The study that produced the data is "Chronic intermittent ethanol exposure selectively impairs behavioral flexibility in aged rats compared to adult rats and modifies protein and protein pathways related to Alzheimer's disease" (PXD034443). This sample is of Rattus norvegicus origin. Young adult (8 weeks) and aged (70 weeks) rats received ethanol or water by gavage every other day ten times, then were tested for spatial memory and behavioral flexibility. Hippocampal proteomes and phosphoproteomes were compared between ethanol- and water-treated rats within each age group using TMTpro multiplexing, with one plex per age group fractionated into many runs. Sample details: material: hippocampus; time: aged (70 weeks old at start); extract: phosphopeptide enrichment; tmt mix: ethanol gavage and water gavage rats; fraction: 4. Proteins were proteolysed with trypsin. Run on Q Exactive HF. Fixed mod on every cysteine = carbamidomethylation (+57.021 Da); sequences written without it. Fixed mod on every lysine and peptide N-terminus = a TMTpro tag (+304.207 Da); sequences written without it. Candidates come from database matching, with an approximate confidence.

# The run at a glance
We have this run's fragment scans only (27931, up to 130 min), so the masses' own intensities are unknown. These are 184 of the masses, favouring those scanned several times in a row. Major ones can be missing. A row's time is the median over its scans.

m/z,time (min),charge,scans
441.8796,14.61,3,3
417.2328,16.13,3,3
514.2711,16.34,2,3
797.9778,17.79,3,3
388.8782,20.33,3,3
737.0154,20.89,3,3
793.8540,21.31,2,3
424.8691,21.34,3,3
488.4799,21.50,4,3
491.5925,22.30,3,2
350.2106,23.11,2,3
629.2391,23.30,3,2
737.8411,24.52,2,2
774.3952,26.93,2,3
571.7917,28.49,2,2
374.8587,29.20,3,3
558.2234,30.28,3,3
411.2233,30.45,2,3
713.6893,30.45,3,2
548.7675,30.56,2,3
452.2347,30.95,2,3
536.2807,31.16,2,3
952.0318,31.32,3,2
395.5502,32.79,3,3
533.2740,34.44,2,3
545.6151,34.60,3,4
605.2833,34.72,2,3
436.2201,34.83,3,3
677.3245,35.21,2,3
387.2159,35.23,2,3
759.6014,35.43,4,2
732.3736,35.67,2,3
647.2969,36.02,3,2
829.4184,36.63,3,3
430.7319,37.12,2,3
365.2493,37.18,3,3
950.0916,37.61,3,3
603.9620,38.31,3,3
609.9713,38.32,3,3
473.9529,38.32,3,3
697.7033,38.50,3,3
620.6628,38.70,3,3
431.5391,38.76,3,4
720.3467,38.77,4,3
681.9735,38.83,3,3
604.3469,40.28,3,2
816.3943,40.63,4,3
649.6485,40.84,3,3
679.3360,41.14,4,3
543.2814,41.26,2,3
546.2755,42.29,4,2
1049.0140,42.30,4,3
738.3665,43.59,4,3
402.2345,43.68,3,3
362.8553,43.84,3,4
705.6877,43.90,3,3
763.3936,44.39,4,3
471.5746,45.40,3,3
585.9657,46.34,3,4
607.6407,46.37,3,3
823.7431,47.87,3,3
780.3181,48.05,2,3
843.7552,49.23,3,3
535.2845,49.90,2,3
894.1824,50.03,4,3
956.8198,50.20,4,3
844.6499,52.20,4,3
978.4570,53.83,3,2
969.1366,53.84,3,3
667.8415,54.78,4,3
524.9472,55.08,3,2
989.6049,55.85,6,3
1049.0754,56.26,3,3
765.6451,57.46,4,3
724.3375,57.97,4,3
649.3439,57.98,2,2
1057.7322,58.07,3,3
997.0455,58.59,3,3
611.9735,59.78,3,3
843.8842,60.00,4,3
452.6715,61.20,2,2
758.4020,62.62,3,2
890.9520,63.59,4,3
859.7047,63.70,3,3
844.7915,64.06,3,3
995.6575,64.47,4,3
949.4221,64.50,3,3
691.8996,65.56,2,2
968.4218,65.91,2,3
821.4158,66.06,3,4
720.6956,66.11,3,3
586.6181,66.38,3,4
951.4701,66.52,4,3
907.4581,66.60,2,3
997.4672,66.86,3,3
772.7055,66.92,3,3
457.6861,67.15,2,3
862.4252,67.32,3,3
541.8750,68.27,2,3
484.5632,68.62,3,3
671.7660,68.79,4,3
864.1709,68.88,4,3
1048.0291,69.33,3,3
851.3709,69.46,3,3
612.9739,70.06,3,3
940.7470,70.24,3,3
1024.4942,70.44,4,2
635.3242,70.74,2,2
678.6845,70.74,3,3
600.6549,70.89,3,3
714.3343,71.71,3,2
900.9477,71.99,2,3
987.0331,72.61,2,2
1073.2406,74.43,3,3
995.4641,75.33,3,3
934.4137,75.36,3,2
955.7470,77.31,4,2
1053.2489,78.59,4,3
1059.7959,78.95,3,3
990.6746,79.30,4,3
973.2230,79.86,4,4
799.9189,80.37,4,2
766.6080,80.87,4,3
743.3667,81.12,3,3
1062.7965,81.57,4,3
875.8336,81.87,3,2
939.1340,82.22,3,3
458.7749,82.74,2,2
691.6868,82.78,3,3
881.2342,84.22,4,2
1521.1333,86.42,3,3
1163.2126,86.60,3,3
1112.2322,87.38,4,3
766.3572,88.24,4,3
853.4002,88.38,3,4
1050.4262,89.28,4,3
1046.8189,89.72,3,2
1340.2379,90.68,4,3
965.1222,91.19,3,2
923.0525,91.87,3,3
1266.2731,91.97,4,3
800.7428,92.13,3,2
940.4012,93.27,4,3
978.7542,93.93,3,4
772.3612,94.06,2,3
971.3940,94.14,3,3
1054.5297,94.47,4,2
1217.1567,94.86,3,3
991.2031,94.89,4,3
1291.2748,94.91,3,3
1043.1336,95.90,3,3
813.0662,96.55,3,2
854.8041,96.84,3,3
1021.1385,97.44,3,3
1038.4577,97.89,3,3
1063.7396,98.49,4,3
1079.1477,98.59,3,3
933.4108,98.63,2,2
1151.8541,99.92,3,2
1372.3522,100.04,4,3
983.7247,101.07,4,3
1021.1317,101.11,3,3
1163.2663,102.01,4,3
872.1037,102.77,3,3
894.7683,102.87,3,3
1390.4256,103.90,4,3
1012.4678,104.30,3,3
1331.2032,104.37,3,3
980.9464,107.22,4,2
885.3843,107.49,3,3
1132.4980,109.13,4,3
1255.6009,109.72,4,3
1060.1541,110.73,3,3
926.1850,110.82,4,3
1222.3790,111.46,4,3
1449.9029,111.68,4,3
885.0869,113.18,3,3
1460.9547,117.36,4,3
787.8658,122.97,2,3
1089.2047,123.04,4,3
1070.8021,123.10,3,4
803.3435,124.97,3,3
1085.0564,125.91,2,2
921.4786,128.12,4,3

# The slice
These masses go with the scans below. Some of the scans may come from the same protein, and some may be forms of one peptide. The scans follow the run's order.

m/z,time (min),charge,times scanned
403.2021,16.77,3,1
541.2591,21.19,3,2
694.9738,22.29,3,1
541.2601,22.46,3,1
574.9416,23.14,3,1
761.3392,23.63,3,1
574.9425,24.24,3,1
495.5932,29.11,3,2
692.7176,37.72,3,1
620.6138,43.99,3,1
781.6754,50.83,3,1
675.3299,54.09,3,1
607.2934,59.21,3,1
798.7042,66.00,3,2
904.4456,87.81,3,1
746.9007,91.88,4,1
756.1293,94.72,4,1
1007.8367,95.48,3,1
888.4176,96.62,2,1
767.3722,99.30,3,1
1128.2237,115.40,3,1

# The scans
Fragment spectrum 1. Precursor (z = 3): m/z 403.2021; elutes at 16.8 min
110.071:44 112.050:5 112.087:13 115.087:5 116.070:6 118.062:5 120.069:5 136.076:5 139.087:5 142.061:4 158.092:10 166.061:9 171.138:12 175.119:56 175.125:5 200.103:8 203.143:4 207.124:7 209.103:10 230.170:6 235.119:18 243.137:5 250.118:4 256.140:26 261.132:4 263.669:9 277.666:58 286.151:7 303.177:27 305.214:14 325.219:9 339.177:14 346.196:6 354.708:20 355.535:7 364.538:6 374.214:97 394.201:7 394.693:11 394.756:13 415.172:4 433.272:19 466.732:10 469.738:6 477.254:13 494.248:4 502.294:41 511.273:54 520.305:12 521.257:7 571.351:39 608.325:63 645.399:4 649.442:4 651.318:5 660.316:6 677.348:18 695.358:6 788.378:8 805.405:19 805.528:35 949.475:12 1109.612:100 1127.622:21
Identified fragments:
175.12 → y1
303.18 → y2
374.21 → y3
511.27 → y4
256.14 → y4++
608.33 → y5
433.27 → b1
158.09 → y1-NH3
286.15 → y2-NH3
494.25 → y4-NH3
677.35 → y6-H3PO4
339.18 → y6-H3PO4++
502.29 → b2-H3PO4
200.10 → int(AQ)
207.12 → int(PH-CO)
209.10 → int(HA)
235.12 → int(PH)
110.07 → H immonium
112.09 → R-NH3 immonium
305.21 → intact tag
Peptide: QS[Phospho]PHAQR
Chance of being right: 99%
Next best: n/a

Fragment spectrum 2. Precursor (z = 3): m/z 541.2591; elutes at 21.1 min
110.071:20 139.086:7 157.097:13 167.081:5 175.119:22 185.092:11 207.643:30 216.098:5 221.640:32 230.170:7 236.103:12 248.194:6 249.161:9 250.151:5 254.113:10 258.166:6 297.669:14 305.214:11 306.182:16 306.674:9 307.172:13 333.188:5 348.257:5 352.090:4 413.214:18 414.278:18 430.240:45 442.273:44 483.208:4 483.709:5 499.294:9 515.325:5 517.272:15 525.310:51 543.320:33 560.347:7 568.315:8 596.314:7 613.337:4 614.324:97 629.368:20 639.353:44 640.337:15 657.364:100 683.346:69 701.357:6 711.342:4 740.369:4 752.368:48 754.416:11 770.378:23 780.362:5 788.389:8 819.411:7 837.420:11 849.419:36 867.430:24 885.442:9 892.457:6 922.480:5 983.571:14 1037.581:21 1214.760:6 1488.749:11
Identified fragments:
175.12 → y1
333.19 → y3
430.24 → y4
517.27 → y5
614.32 → y6
483.21 → y9++
442.27 → b1
221.64 → b1++
543.32 → b2
657.36 → b3
754.42 → b4
413.21 → y4-NH3
596.31 → y6-H2O
683.35 → y7-H3PO4
770.38 → y8-H3PO4
867.43 → y9-H3PO4
525.31 → b2-H2O
639.35 → b3-H2O
640.34 → b3-NH3
414.28 → a1
515.33 → a2
629.37 → a3
157.10 → int(PS-CO)
167.08 → int(PS-H2O)
185.09 → int(PS)
216.10 → int(TN)
352.09 → int(PSS[Phospho])
110.07 → H immonium
305.21 → intact tag
483.71 → y9++ isotope
Peptide: HTNPSS[Phospho]PSPGTR
Chance of being right: 55%
Next best: HTNPS[Phospho]SPSPGTR, probability 40%

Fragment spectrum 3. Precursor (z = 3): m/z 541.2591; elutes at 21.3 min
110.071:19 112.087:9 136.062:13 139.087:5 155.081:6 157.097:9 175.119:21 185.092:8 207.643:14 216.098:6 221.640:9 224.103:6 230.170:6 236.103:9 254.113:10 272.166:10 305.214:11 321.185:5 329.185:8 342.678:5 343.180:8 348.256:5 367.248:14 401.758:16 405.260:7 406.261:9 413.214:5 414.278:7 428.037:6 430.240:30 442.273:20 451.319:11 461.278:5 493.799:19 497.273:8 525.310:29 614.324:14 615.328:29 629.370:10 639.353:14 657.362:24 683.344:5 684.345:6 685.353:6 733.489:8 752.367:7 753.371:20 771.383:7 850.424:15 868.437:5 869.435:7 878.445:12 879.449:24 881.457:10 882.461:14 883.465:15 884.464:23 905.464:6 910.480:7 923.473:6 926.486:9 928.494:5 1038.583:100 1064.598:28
Identified fragments:
175.12 → y1
430.24 → y4
614.32 → y6
442.27 → b1
221.64 → b1++
272.17 → b2++
657.36 → b3
329.19 → b3++
413.21 → y4-NH3
683.34 → y7-H3PO4
525.31 → b2-H2O
639.35 → b3-H2O
414.28 → a1
629.37 → a3
110.07 → H immonium
112.09 → R-NH3 immonium
305.21 → intact tag
Peptide: HTNPSS[Phospho]PSPGTR
Chance of being right: 90%
Next best: n/a

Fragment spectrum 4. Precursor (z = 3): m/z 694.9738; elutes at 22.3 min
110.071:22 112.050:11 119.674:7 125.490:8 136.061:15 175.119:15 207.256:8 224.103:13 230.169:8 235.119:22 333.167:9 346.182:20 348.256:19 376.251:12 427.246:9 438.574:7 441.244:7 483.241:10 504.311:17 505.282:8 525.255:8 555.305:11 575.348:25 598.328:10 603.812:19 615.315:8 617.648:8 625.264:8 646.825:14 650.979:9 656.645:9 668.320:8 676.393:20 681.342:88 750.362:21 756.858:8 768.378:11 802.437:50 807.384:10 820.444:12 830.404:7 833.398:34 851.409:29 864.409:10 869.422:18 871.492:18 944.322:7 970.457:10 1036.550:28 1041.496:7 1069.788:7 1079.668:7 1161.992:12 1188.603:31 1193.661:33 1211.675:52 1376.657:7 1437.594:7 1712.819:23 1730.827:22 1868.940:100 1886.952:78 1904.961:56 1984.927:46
Identified fragments:
175.12 → y1
346.18 → y4
483.24 → y5
681.34 → y7
376.25 → b1
504.31 → b2
575.35 → b3
676.39 → b4
750.36 → y8-H3PO4
851.41 → y9-H3PO4
802.44 → b6-H3PO4
1036.55 → b8-H3PO4
348.26 → a1
110.07 → H immonium
Peptide: AQATGS[Phospho]PHTS[Phospho]PTHGGGR
Chance of being right: 90%
Next best: AQATGS[Phospho]PHT[Phospho]SPTHGGGR, probability 5%

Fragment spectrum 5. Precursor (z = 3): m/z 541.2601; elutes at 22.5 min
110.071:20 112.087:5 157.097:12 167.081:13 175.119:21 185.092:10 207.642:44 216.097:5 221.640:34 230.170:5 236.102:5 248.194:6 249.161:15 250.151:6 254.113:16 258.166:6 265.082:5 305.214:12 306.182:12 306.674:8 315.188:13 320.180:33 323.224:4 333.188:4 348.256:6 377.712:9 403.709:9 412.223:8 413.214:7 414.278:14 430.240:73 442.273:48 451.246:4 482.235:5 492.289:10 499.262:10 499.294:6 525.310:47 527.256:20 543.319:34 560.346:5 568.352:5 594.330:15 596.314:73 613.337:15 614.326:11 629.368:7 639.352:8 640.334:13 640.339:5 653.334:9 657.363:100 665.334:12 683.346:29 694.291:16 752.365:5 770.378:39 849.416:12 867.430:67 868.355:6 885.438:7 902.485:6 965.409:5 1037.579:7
Same precursor as scan 3. A modification may sit on another residue here, which would move the fragments between the two sites. Recurring here: that scan's b1, b1++, b3, y1 and y4.
Identified fragments:
175.12 → y1
333.19 → y3
430.24 → y4
694.29 → y6
868.36 → y8
965.41 → y9
442.27 → b1
221.64 → b1++
543.32 → b2
657.36 → b3
377.71 → b4++
413.21 → y4-NH3
499.26 → y5-H3PO4
596.31 → y6-H3PO4
683.35 → y7-H3PO4
770.38 → y8-H3PO4
867.43 → y9-H3PO4
525.31 → b2-H2O
639.35 → b3-H2O
640.34 → b3-NH3
320.18 → b3-H2O++
414.28 → a1
629.37 → a3
157.10 → int(PS-CO)
167.08 → int(PS-H2O)
185.09 → int(PS)
216.10 → int(TN)
110.07 → H immonium
112.09 → R-NH3 immonium
305.21 → intact tag
Peptide: HTNPSSPS[Phospho]PGTR
Chance of being right: 99%
Next best: n/a

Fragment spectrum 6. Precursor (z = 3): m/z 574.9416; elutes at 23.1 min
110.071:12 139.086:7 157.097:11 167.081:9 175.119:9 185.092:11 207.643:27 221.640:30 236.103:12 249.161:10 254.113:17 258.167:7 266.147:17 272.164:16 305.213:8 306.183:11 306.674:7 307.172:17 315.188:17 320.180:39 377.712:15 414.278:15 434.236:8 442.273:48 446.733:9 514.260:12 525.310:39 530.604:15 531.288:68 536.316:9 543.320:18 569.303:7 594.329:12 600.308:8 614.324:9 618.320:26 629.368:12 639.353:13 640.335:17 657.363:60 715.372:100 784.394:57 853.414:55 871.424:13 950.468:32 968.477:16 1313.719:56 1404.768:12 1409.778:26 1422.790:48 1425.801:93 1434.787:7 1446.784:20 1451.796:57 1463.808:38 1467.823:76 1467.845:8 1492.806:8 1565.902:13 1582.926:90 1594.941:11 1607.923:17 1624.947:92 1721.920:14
Against scan 5, the neutral mass is about 101.04 Da heavier. Shared peaks include scan 5's b1, b1++, b2, b3 and b4++. Moved by the same mass: that scan's y3 to 434.24 (y4 here), y4 to 531.29 (y5 here).
Identified fragments:
434.24 → y4
531.29 → y5
266.15 → y5++
618.32 → y6
715.37 → y7
442.27 → b1
221.64 → b1++
543.32 → b2
272.16 → b2++
657.36 → b3
377.71 → b4++
514.26 → y5-NH3
600.31 → y6-H2O
784.39 → y8-H3PO4
871.42 → y9-H3PO4
968.48 → y10-H3PO4
525.31 → b2-H2O
639.35 → b3-H2O
640.34 → b3-NH3
320.18 → b3-H2O++
414.28 → a1
629.37 → a3
110.07 → H immonium
305.21 → intact tag
Peptide: HTNPSS[Phospho]PSPGTRT
Chance of being right: 90%
Next best: HTNPS[Phospho]SPSPGTRT, probability 5%

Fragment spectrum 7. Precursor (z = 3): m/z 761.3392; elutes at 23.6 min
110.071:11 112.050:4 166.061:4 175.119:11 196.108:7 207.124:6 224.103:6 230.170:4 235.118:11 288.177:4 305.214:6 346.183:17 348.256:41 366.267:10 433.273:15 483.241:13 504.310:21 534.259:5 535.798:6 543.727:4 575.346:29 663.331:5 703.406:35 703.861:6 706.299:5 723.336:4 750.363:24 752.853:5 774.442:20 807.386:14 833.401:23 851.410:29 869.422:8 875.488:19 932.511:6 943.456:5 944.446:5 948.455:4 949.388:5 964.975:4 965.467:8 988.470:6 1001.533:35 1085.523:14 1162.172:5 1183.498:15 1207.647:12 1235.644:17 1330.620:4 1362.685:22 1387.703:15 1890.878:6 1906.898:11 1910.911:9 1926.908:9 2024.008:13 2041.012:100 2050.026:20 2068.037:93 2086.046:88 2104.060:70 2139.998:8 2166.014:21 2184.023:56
Compared with scan 4, the neutral mass is about 199.10 Da heavier. Recurring here: scan 4's y1, y4 and y5. Shifted by that mass: scan 4's b1 to 575.35 (b3 here), b2 to 703.41 (b4 here), b3 to 774.44 (b5 here), b4 to 875.49 (b6 here).
Identified fragments:
175.12 → y1
346.18 → y4
483.24 → y5
949.39 → y9
543.73 → y10++
1183.50 → y11
433.27 → b1
504.31 → b2
575.35 → b3
703.41 → b4
774.44 → b5
875.49 → b6
932.51 → b7
663.33 → y7-H3PO4
750.36 → y8-H3PO4
851.41 → y9-H3PO4
988.47 → y10-H3PO4
1085.52 → y11-H3PO4
1001.53 → b8-H3PO4
1235.64 → b10-H3PO4
110.07 → H immonium
305.21 → intact tag
Peptide: QAAQATGS[Phospho]PHTSPT[Phospho]HGGGR
Chance of being right: 50%
Next best: QAAQATGS[Phospho]PHTS[Phospho]PTHGGGR, probability 50%

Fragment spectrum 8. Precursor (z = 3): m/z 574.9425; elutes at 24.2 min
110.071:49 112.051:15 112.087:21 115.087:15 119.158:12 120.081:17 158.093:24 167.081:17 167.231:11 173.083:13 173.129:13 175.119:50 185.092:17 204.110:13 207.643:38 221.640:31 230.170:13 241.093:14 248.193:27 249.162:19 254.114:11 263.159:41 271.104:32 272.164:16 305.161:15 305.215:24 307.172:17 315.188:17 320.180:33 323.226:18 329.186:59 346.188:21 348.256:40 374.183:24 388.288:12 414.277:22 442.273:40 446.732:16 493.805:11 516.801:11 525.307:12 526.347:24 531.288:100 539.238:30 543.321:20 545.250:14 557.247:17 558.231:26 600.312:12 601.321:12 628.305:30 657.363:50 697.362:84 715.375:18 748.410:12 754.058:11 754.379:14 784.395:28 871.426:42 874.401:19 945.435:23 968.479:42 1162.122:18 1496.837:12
The same precursor as scan 6. The peaks in common include scan 6's b1, b1++, b2, b2++, b3, y5 and y7.
Identified fragments:
531.29 → y5
715.38 → y7
442.27 → b1
221.64 → b1++
543.32 → b2
272.16 → b2++
657.36 → b3
329.19 → b3++
600.31 → y6-H2O
697.36 → y7-H2O
784.40 → y8-H3PO4
871.43 → y9-H3PO4
968.48 → y10-H3PO4
525.31 → b2-H2O
263.16 → b2-H2O++
320.18 → b3-H2O++
414.28 → a1
167.08 → int(PS-H2O)
185.09 → int(PS)
110.07 → H immonium
112.09 → R-NH3 immonium
305.22 → intact tag
Peptide: HTNPSS[Phospho]PSPGTRT
Chance of being right: 55%
Next best: HTNPSSPS[Phospho]PGTRT, probability 40%

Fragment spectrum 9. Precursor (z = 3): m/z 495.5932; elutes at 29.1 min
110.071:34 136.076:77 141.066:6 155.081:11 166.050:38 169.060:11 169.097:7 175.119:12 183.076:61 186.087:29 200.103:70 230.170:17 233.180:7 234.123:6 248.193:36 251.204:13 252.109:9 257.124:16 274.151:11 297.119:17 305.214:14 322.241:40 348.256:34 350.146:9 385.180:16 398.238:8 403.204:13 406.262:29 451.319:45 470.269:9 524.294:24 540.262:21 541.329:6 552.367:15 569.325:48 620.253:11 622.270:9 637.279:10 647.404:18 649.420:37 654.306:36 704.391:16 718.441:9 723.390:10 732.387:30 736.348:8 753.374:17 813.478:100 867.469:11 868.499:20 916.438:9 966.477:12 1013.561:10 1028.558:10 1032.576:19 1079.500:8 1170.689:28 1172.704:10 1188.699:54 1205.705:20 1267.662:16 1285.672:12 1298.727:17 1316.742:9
Identified fragments:
175.12 → y1
403.20 → y3
540.26 → y4
654.31 → y5
753.37 → y6
916.44 → y7
1079.50 → y8
406.26 → b1
569.33 → b2
732.39 → b3
637.28 → y5-NH3
736.35 → y6-NH3
541.33 → a2
704.39 → a3
110.07 → H immonium
136.08 → Y immonium
305.21 → intact tag
Peptide: TYYVNHNNR
Chance of being right: 90%
Next best: n/a

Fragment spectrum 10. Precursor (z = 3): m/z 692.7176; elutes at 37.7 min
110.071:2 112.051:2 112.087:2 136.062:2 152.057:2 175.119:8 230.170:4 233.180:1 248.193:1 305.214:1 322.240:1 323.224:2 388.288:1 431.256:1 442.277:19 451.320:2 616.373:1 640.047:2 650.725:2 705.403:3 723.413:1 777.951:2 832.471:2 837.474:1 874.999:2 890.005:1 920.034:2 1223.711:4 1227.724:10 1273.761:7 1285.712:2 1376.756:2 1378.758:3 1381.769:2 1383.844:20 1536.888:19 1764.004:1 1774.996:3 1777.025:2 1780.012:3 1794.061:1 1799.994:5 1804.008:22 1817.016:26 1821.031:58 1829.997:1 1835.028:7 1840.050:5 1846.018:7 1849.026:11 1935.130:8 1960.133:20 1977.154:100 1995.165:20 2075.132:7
Identified fragments:
175.12 → y1
442.28 → y4
1273.76 → b6
705.40 → y7-H3PO4
431.26 → y8-H3PO4++
1536.89 → b9-H3PO4
110.07 → H immonium
112.09 → R-NH3 immonium
305.21 → intact tag
Peptide: KGGHERPPS[Phospho]PGLR
Chance of being right: 90%
Next best: n/a

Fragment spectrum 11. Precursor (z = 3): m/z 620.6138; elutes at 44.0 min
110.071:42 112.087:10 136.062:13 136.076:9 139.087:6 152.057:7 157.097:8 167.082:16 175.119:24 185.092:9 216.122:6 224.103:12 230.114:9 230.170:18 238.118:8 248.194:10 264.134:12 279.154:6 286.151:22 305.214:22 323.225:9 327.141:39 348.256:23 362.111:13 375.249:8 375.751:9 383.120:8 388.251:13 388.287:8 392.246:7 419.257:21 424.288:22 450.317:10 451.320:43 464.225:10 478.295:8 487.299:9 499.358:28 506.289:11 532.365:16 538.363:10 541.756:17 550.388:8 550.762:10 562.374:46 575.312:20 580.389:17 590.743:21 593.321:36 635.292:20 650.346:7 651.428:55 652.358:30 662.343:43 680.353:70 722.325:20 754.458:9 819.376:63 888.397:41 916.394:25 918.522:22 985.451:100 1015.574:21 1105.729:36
Identified fragments:
175.12 → y1
635.29 → y5
722.33 → y6
819.38 → y7
590.74 → y10++
419.26 → b1
506.29 → b2
593.32 → b3
680.35 → b4
286.15 → y2-NH3
888.40 → y8-H3PO4
985.45 → y9-H3PO4
541.76 → y10-H3PO4++
575.31 → b3-H2O
662.34 → b4-H2O
478.30 → a2
652.36 → a4
157.10 → int(SP-CO)
167.08 → int(SP-H2O)
185.09 → int(SP)
362.11 → int(PPS[Phospho])
112.09 → R-NH3 immonium
305.21 → intact tag
Peptide: NSSSPPS[Phospho]PSSMNQR
Chance of being right: 99%
Next best: n/a

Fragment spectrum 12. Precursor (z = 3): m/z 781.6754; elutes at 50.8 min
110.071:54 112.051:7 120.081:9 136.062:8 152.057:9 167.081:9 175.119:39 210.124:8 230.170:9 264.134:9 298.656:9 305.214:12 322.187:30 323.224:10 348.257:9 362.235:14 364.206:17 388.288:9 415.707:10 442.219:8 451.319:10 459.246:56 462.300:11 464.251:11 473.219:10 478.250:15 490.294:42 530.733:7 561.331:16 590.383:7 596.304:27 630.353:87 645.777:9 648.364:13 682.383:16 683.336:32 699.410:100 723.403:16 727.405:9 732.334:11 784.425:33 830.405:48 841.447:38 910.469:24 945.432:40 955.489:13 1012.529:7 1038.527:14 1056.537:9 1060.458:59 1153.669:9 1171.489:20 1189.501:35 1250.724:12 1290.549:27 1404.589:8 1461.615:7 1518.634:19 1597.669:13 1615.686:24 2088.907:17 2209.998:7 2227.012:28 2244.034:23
Identified fragments:
175.12 → y1
322.19 → y2
459.25 → y3
596.30 → y4
298.66 → y4++
683.34 → y5
830.41 → y6
415.71 → y6++
945.43 → y7
473.22 → y7++
1060.46 → y8
530.73 → y8++
1189.50 → y9
1290.55 → y10
645.78 → y10++
1404.59 → y11
1461.62 → y12
1518.63 → y13
1615.69 → y14
362.24 → b1
490.29 → b2
561.33 → b3
442.22 → y3-NH3
1171.49 → y9-H2O
1597.67 → y14-H2O
630.35 → b4-H3PO4
727.41 → b5-H3PO4
784.43 → b6-H3PO4
841.45 → b7-H3PO4
955.49 → b8-H3PO4
1056.54 → b9-H3PO4
462.30 → a2
110.07 → H immonium
120.08 → F immonium
305.21 → intact tag
Peptide: GQAS[Phospho]PGGNTEDDFSHHFR
Chance of being right: 99%
Next best: n/a

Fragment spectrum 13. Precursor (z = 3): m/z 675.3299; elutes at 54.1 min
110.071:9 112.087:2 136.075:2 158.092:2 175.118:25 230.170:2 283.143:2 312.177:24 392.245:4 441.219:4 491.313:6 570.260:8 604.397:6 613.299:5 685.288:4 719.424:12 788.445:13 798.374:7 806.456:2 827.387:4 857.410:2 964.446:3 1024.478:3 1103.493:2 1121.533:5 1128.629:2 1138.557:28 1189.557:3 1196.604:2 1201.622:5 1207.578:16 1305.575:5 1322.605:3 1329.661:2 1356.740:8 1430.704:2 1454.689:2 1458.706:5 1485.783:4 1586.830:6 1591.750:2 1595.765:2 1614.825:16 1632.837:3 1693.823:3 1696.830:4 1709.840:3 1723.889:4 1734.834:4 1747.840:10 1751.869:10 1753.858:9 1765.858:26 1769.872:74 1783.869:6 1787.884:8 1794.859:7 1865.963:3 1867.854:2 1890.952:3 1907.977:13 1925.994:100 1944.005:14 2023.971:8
Identified fragments:
175.12 → y1
312.18 → y2
441.22 → y3
570.26 → y4
685.29 → y5
798.37 → y6
1138.56 → y9
392.25 → b1
491.31 → b2
604.40 → b3
719.42 → b4
158.09 → y1-NH3
1024.48 → y8-NH3
1121.53 → y9-NH3
1207.58 → y10-H3PO4
1322.61 → y11-H3PO4
788.45 → b5-H3PO4
1128.63 → b8-H3PO4
1356.74 → b10-H3PO4
1485.78 → b11-H3PO4
1614.83 → b12-H3PO4
1751.87 → b13-H3PO4
2023.97 → precursor
110.07 → H immonium
112.09 → R-NH3 immonium
Peptide: SVLDS[Phospho]PSRLDEEHR
Chance of being right: 99%
Next best: n/a

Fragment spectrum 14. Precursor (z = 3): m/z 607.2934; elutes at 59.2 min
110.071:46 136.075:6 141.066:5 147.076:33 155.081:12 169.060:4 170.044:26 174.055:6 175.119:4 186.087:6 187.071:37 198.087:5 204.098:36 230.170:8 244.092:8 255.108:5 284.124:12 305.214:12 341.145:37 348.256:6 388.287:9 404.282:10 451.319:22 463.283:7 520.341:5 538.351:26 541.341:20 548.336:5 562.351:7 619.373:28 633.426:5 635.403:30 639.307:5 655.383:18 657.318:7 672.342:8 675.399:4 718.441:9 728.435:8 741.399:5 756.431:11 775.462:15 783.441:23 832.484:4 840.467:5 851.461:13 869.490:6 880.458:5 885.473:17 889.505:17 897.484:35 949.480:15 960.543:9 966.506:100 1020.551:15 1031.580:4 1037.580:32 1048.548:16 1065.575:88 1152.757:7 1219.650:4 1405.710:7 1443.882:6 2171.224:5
Identified fragments:
147.08 → y1
204.10 → y2
657.32 → y7
404.28 → b1
541.34 → b2
655.38 → b3
783.44 → b4
897.48 → b5
186.09 → y2-H2O
187.07 → y2-NH3
639.31 → y7-H2O
880.46 → b5-NH3
966.51 → b6-H3PO4
1065.58 → b7-H3PO4
1219.65 → b9-H3PO4
1405.71 → b11-H3PO4
869.49 → a5
155.08 → int(PG)
244.09 → int(GEG)
284.12 → int(PGE)
341.15 → int(PGEG)
110.07 → H immonium
305.21 → intact tag
Peptide: VHNQNS[Phospho]VPGEGLGQ
Chance of being right: 99%
Next best: n/a

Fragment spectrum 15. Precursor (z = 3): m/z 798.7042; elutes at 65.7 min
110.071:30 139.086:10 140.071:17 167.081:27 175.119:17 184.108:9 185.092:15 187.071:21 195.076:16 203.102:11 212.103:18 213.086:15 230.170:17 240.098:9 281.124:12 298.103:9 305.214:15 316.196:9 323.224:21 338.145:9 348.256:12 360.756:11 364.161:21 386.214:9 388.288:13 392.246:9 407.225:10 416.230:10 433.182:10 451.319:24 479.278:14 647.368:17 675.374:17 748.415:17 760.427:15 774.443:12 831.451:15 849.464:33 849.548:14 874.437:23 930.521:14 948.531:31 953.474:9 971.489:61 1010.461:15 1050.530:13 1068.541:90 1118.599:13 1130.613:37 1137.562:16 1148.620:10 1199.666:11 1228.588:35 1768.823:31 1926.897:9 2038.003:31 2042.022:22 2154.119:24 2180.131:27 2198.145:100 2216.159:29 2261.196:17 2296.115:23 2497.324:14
Identified fragments:
175.12 → y1
386.21 → y3
874.44 → y9
971.49 → y10
1068.54 → y11
953.47 → y10-H2O
1050.53 → y11-H2O
1137.56 → y12-H3PO4
316.20 → b3-H3PO4++
760.43 → b4-H3PO4
1228.59 → b8-H3PO4
305.21 → intact tag
Peptide: RTS[Phospho]ETSIS[Phospho]PPGSSIGSPNR
Chance of being right: 55%
Next best: RT[Phospho]SETSIS[Phospho]PPGSSIGSPNR, probability 30%

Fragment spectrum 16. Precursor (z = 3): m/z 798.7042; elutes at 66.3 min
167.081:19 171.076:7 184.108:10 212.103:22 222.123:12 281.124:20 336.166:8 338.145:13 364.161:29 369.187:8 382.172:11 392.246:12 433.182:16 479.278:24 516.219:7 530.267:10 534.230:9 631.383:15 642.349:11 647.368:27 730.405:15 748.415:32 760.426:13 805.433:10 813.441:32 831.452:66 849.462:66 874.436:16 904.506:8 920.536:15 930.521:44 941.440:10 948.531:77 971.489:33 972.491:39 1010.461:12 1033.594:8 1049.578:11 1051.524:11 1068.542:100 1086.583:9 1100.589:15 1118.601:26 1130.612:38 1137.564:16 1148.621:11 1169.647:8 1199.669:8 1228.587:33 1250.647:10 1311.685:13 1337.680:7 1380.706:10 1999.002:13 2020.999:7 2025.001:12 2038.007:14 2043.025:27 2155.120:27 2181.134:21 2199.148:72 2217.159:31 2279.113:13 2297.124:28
Identified fragments:
530.27 → y5
874.44 → y9
971.49 → y10
1068.54 → y11
369.19 → y3-NH3
1051.52 → y11-NH3
1137.56 → y12-H3PO4
1250.65 → y13-H3PO4
1337.68 → y14-H3PO4
631.38 → b3-H3PO4
760.43 → b4-H3PO4
941.44 → b5-H2O
1228.59 → b8-H3PO4
972.49 → y10 isotope
Peptide: RTS[Phospho]ETSIS[Phospho]PPGSSIGSPNR
Chance of being right: 60%
Next best: RT[Phospho]SETSIS[Phospho]PPGSSIGSPNR, probability 30%; RTSET[Phospho]SIS[Phospho]PPGSSIGSPNR, probability 5%

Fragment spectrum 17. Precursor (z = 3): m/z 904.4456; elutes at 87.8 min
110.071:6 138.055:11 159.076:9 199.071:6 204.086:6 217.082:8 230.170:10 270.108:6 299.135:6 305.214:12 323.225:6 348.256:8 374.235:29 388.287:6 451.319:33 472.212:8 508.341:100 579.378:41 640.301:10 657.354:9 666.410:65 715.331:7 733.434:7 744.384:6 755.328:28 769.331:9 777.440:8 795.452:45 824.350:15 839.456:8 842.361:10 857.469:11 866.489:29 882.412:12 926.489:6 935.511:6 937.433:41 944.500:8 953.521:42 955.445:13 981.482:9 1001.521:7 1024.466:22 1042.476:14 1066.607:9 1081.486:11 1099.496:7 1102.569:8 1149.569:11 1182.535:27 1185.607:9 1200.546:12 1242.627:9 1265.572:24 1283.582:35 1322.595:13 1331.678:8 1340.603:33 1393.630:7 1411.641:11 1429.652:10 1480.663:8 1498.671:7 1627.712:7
Identified fragments:
451.32 → y1
508.34 → y2
579.38 → y3
666.41 → y4
795.45 → y5
866.49 → y6
953.52 → y7
1066.61 → y8
472.21 → b1
640.30 → b3
755.33 → b4
842.36 → b5
955.45 → b6
1042.48 → b7
1099.50 → b8
1200.55 → b9
1429.65 → b12
777.44 → y5-H2O
935.51 → y7-H2O
926.49 → y17-H2O++
657.35 → b4-H3PO4
744.38 → b5-H3PO4
824.35 → b5-H2O
857.47 → b6-H3PO4
937.43 → b6-H2O
944.50 → b7-H3PO4
1024.47 → b7-H2O
1001.52 → b8-H3PO4
1081.49 → b8-H2O
1102.57 → b9-H3PO4
1182.54 → b9-H2O
1283.58 → b10-H2O
1340.60 → b11-H2O
1331.68 → b12-H3PO4
1411.64 → b12-H2O
1498.67 → b13-H2O
1627.71 → b14-H2O
159.08 → int(GT)
199.07 → int(SE-H2O)
217.08 → int(SE)
305.21 → intact tag
Peptide: S[Phospho]PADSLSGTTGASELSAESAGK
Chance of being right: 99%
Next best: n/a

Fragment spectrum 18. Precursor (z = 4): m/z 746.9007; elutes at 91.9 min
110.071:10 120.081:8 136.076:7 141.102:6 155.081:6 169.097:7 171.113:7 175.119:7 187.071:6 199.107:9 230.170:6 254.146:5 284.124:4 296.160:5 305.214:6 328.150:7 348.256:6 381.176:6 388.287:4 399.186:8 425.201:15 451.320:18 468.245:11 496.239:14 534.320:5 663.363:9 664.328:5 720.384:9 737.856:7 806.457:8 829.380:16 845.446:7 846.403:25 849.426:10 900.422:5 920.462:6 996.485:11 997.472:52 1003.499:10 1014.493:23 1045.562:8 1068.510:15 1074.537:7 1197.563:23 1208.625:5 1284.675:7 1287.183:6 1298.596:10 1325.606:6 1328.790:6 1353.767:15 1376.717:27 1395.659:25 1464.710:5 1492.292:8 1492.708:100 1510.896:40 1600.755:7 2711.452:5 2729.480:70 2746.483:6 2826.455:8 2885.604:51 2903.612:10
Identified fragments:
175.12 → y1
845.45 → y9
1045.56 → y11
1208.63 → y12
1376.72 → y14
1328.79 → b7
1510.90 → b9-H3PO4
120.08 → F immonium
136.08 → Y immonium
305.21 → intact tag
Peptide: KGSFSGRLS[Phospho]PAYSLGSLTGASPR
Chance of being right: 85%
Next best: n/a

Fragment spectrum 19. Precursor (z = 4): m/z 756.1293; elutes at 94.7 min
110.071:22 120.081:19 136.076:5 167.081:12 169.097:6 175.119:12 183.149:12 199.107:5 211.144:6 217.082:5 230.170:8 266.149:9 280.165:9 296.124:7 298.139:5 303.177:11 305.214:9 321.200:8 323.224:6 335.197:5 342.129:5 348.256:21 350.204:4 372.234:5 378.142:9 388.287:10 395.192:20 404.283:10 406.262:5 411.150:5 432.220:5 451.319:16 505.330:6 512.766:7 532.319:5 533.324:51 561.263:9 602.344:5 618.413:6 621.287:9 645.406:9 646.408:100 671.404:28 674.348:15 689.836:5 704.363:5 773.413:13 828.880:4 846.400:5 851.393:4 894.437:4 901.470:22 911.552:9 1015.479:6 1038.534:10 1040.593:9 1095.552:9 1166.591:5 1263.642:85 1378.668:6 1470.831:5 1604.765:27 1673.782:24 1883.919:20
Identified fragments:
175.12 → y1
303.18 → y2
432.22 → y3
561.26 → y4
674.35 → y5
773.41 → y6
901.47 → y7
1038.53 → y8
1095.55 → y9
1166.59 → y10
1263.64 → y11
1378.67 → y12
689.84 → y12++
1604.77 → y14
404.28 → b1
533.32 → b2
646.41 → b3
911.55 → b6
1040.59 → b7
1673.78 → y15-H3PO4
1883.92 → y17-H3PO4
505.33 → a2
618.41 → a3
169.10 → int(PA)
183.15 → int(LP-CO)
211.14 → int(LP)
266.15 → int(PPA)
298.14 → int(PAE)
342.13 → int(PED)
378.14 → int(PLS[Phospho])
395.19 → int(PPAE)
110.07 → H immonium
305.21 → intact tag
Peptide: VELPPAEPLS[Phospho]PEDPAGHQVIEEQR
Chance of being right: 99%
Next best: n/a

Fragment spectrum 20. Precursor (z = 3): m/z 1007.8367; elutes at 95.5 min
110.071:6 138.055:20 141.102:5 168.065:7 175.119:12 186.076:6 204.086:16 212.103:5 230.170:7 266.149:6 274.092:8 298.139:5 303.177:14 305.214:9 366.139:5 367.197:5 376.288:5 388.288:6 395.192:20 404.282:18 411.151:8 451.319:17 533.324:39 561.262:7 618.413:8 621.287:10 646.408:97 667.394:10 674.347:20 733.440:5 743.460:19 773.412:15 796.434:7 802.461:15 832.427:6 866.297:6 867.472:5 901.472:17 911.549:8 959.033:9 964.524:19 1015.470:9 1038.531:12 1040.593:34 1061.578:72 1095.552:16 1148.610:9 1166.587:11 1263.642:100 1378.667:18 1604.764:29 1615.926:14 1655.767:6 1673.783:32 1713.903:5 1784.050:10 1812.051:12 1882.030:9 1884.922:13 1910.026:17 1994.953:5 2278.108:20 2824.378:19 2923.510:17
The same neutral mass as scan 19, in a different charge state. The peaks in common include that scan's y6, y7, y8, y9, y10, y11, y12 and y14.
Identified fragments:
175.12 → y1
303.18 → y2
561.26 → y4
674.35 → y5
773.41 → y6
901.47 → y7
1038.53 → y8
1095.55 → y9
1166.59 → y10
1263.64 → y11
1378.67 → y12
1604.76 → y14
404.28 → b1
533.32 → b2
646.41 → b3
743.46 → b4
911.55 → b6
1040.59 → b7
1673.78 → y15-H3PO4
2278.11 → y21-H3PO4
376.29 → a1
618.41 → a3
266.15 → int(PPA)
298.14 → int(PAE)
395.19 → int(PPAE)
110.07 → H immonium
305.21 → intact tag
Peptide: VELPPAEPLS[Phospho]PEDPAGHQVIEEQR
Chance of being right: 99%
Next best: n/a

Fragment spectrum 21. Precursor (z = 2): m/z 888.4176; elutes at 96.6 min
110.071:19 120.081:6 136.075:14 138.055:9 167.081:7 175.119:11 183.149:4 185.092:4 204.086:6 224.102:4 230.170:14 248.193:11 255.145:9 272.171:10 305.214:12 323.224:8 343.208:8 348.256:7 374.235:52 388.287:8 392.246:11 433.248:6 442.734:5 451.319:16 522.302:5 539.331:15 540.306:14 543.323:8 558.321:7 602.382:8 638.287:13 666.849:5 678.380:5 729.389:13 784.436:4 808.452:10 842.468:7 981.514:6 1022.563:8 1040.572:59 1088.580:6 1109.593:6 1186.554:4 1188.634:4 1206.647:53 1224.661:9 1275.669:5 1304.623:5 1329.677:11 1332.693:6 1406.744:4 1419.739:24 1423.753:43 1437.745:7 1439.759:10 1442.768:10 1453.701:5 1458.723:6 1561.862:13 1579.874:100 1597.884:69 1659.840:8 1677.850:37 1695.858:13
Identified fragments:
175.12 → y1
272.17 → y2
343.21 → y3
543.32 → y5
729.39 → y7
842.47 → y8
1040.57 → y10
1304.62 → y12
255.15 → y2-NH3
1022.56 → y10-H2O
1109.59 → y11-H3PO4
1206.65 → y12-H3PO4
638.29 → b3-H3PO4
305.21 → intact tag
Peptide: S[Phospho]PS[Phospho]PTLGESLAPR
Chance of being right: 98%
Next best: n/a

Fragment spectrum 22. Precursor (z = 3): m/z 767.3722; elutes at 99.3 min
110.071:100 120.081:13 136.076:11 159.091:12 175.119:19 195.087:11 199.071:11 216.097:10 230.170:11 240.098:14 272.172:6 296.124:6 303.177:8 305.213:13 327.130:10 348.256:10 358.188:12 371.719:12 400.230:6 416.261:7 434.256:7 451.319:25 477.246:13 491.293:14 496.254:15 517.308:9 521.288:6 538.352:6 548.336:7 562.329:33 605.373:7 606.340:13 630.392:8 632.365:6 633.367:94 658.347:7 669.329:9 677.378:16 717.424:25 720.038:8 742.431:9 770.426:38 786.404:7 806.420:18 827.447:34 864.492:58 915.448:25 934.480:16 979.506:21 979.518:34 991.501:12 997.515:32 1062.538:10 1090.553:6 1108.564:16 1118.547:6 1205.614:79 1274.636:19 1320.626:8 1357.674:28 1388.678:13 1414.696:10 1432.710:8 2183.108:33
Identified fragments:
175.12 → y1
303.18 → y3
416.26 → y4
517.31 → y5
630.39 → y6
717.42 → y7
864.49 → y8
979.52 → y9
1108.56 → y10
1205.61 → y11
491.29 → b1
562.33 → b2
633.37 → b3
770.43 → b4
827.45 → b5
1090.55 → y10-H2O
1274.64 → y12-H3PO4
1432.71 → y14-H3PO4
997.52 → b7-H3PO4
605.37 → a3
742.43 → a4
195.09 → int(HG)
110.07 → H immonium
120.08 → F immonium
159.09 → W immonium
305.21 → intact tag
Peptide: WAAHGTS[Phospho]PEDFSLTLGAR
Chance of being right: 95%
Next best: n/a

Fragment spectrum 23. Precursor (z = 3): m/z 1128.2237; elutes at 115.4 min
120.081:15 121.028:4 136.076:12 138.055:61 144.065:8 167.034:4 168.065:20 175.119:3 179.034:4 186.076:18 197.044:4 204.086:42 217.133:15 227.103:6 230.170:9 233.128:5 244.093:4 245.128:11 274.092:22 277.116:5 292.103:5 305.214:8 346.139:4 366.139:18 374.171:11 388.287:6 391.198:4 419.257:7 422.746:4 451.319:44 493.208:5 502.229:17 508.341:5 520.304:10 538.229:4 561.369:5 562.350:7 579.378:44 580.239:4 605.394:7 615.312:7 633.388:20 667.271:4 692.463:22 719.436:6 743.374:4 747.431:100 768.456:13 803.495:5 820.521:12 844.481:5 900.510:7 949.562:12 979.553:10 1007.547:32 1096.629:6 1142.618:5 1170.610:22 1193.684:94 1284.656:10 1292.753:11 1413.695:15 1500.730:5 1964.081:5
Identified fragments:
451.32 → y1
579.38 → y2
692.46 → y3
820.52 → y4
949.56 → y5
1096.63 → y6
1193.68 → y7
1292.75 → y8
419.26 → b1
520.30 → b2
633.39 → b3
747.43 → b4
844.48 → b5
1007.55 → b6
1170.61 → b7
1284.66 → b8
1413.70 → b9
1500.73 → b10
561.37 → y2-H2O
562.35 → y2-NH3
803.50 → y4-NH3
605.39 → a3
719.44 → a4
979.55 → a6
1142.62 → a7
217.13 → int(PF-CO)
244.09 → int(NE)
245.13 → int(PF)
277.12 → int(FE)
374.17 → int(PFE)
502.23 → int(PFEQ)
538.23 → int(NPYY)
615.31 → int(PFEQI)
667.27 → int(PYYNE)
743.37 → int(PFEQIQ)
120.08 → F immonium
136.08 → Y immonium
305.21 → intact tag
Peptide: NTLNPYYNESFS[Phospho]FEVPFEQIQK
Chance of being right: 95%
Next best: n/a

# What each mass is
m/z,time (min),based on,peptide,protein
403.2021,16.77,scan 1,QS[Phospho]PHAQR,Phldb1
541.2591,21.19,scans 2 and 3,HTNPSS[Phospho]PSPGTR,Tgfbrap1
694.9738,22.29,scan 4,AQATGS[Phospho]PHTS[Phospho]PTHGGGR (site uncertain),Dtnb
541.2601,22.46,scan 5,HTNPSSPS[Phospho]PGTR,Tgfbrap1
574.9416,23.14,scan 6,HTNPSS[Phospho]PSPGTRT (site uncertain),Tgfbrap1
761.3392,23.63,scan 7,QAAQATGS[Phospho]PHTSPT[Phospho]HGGGR (site uncertain),Dtnb
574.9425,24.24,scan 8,HTNPSS[Phospho]PSPGTRT (site uncertain),Tgfbrap1
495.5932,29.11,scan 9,TYYVNHNNR,Nedd4l
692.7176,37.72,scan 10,KGGHERPPS[Phospho]PGLR,Phldb1
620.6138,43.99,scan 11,NSSSPPS[Phospho]PSSMNQR,Irf2bp2
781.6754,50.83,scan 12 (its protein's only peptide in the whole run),GQAS[Phospho]PGGNTEDDFSHHFR,Rnf112 (rests on one peptide)
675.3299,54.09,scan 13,SVLDS[Phospho]PSRLDEEHR,Dtnb
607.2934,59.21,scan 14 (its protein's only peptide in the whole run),VHNQNS[Phospho]VPGEGLGQ,Golga3 (rests on one peptide)
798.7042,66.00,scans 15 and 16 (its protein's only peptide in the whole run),RTS[Phospho]ETSIS[Phospho]PPGSSIGSPNR (site uncertain),Ablim3 (rests on one peptide)
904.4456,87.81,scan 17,S[Phospho]PADSLSGTTGASELSAESAGK,Irf2bp2
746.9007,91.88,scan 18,KGSFSGRLS[Phospho]PAYSLGSLTGASPR,Phldb1
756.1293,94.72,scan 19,VELPPAEPLS[Phospho]PEDPAGHQVIEEQR,Phldb1
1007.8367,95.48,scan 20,VELPPAEPLS[Phospho]PEDPAGHQVIEEQR,Phldb1
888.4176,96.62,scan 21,S[Phospho]PS[Phospho]PTLGESLAPR,Phldb1
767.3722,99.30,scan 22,WAAHGTS[Phospho]PEDFSLTLGAR,Phldb1
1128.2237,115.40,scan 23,NTLNPYYNESFS[Phospho]FEVPFEQIQK,Syt1

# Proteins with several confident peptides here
- Scans 1, 10, 18, 19, 20, 21 and 22: 6 peptides of Pleckstrin homology-like domain, family B, member 1 (Phldb1, A0ABK0LXJ5). These scans cover residues 432-444, 611-628, 634-676 and 1208-1231 of its 1548 residues.
- Scans 2, 3, 5, 6 and 8: 2 peptides of Transforming growth factor, beta receptor associated protein 1 (Tgfbrap1, A0A0G2JV19). These scans cover residues 910-922 of its 922 residues.
- Scans 4, 7 and 13: 3 peptides of Dystrobrevin (Dtnb, A0A0G2JVM6). These scans cover residues 360-373 and 494-512 of its 585 residues.
- Scans 11 and 17: 2 peptides of Interferon regulatory factor 2 binding protein 2 (Irf2bp2, A0A8I5ZR43). These scans cover residues 250-271 and 438-451 of its 571 residues.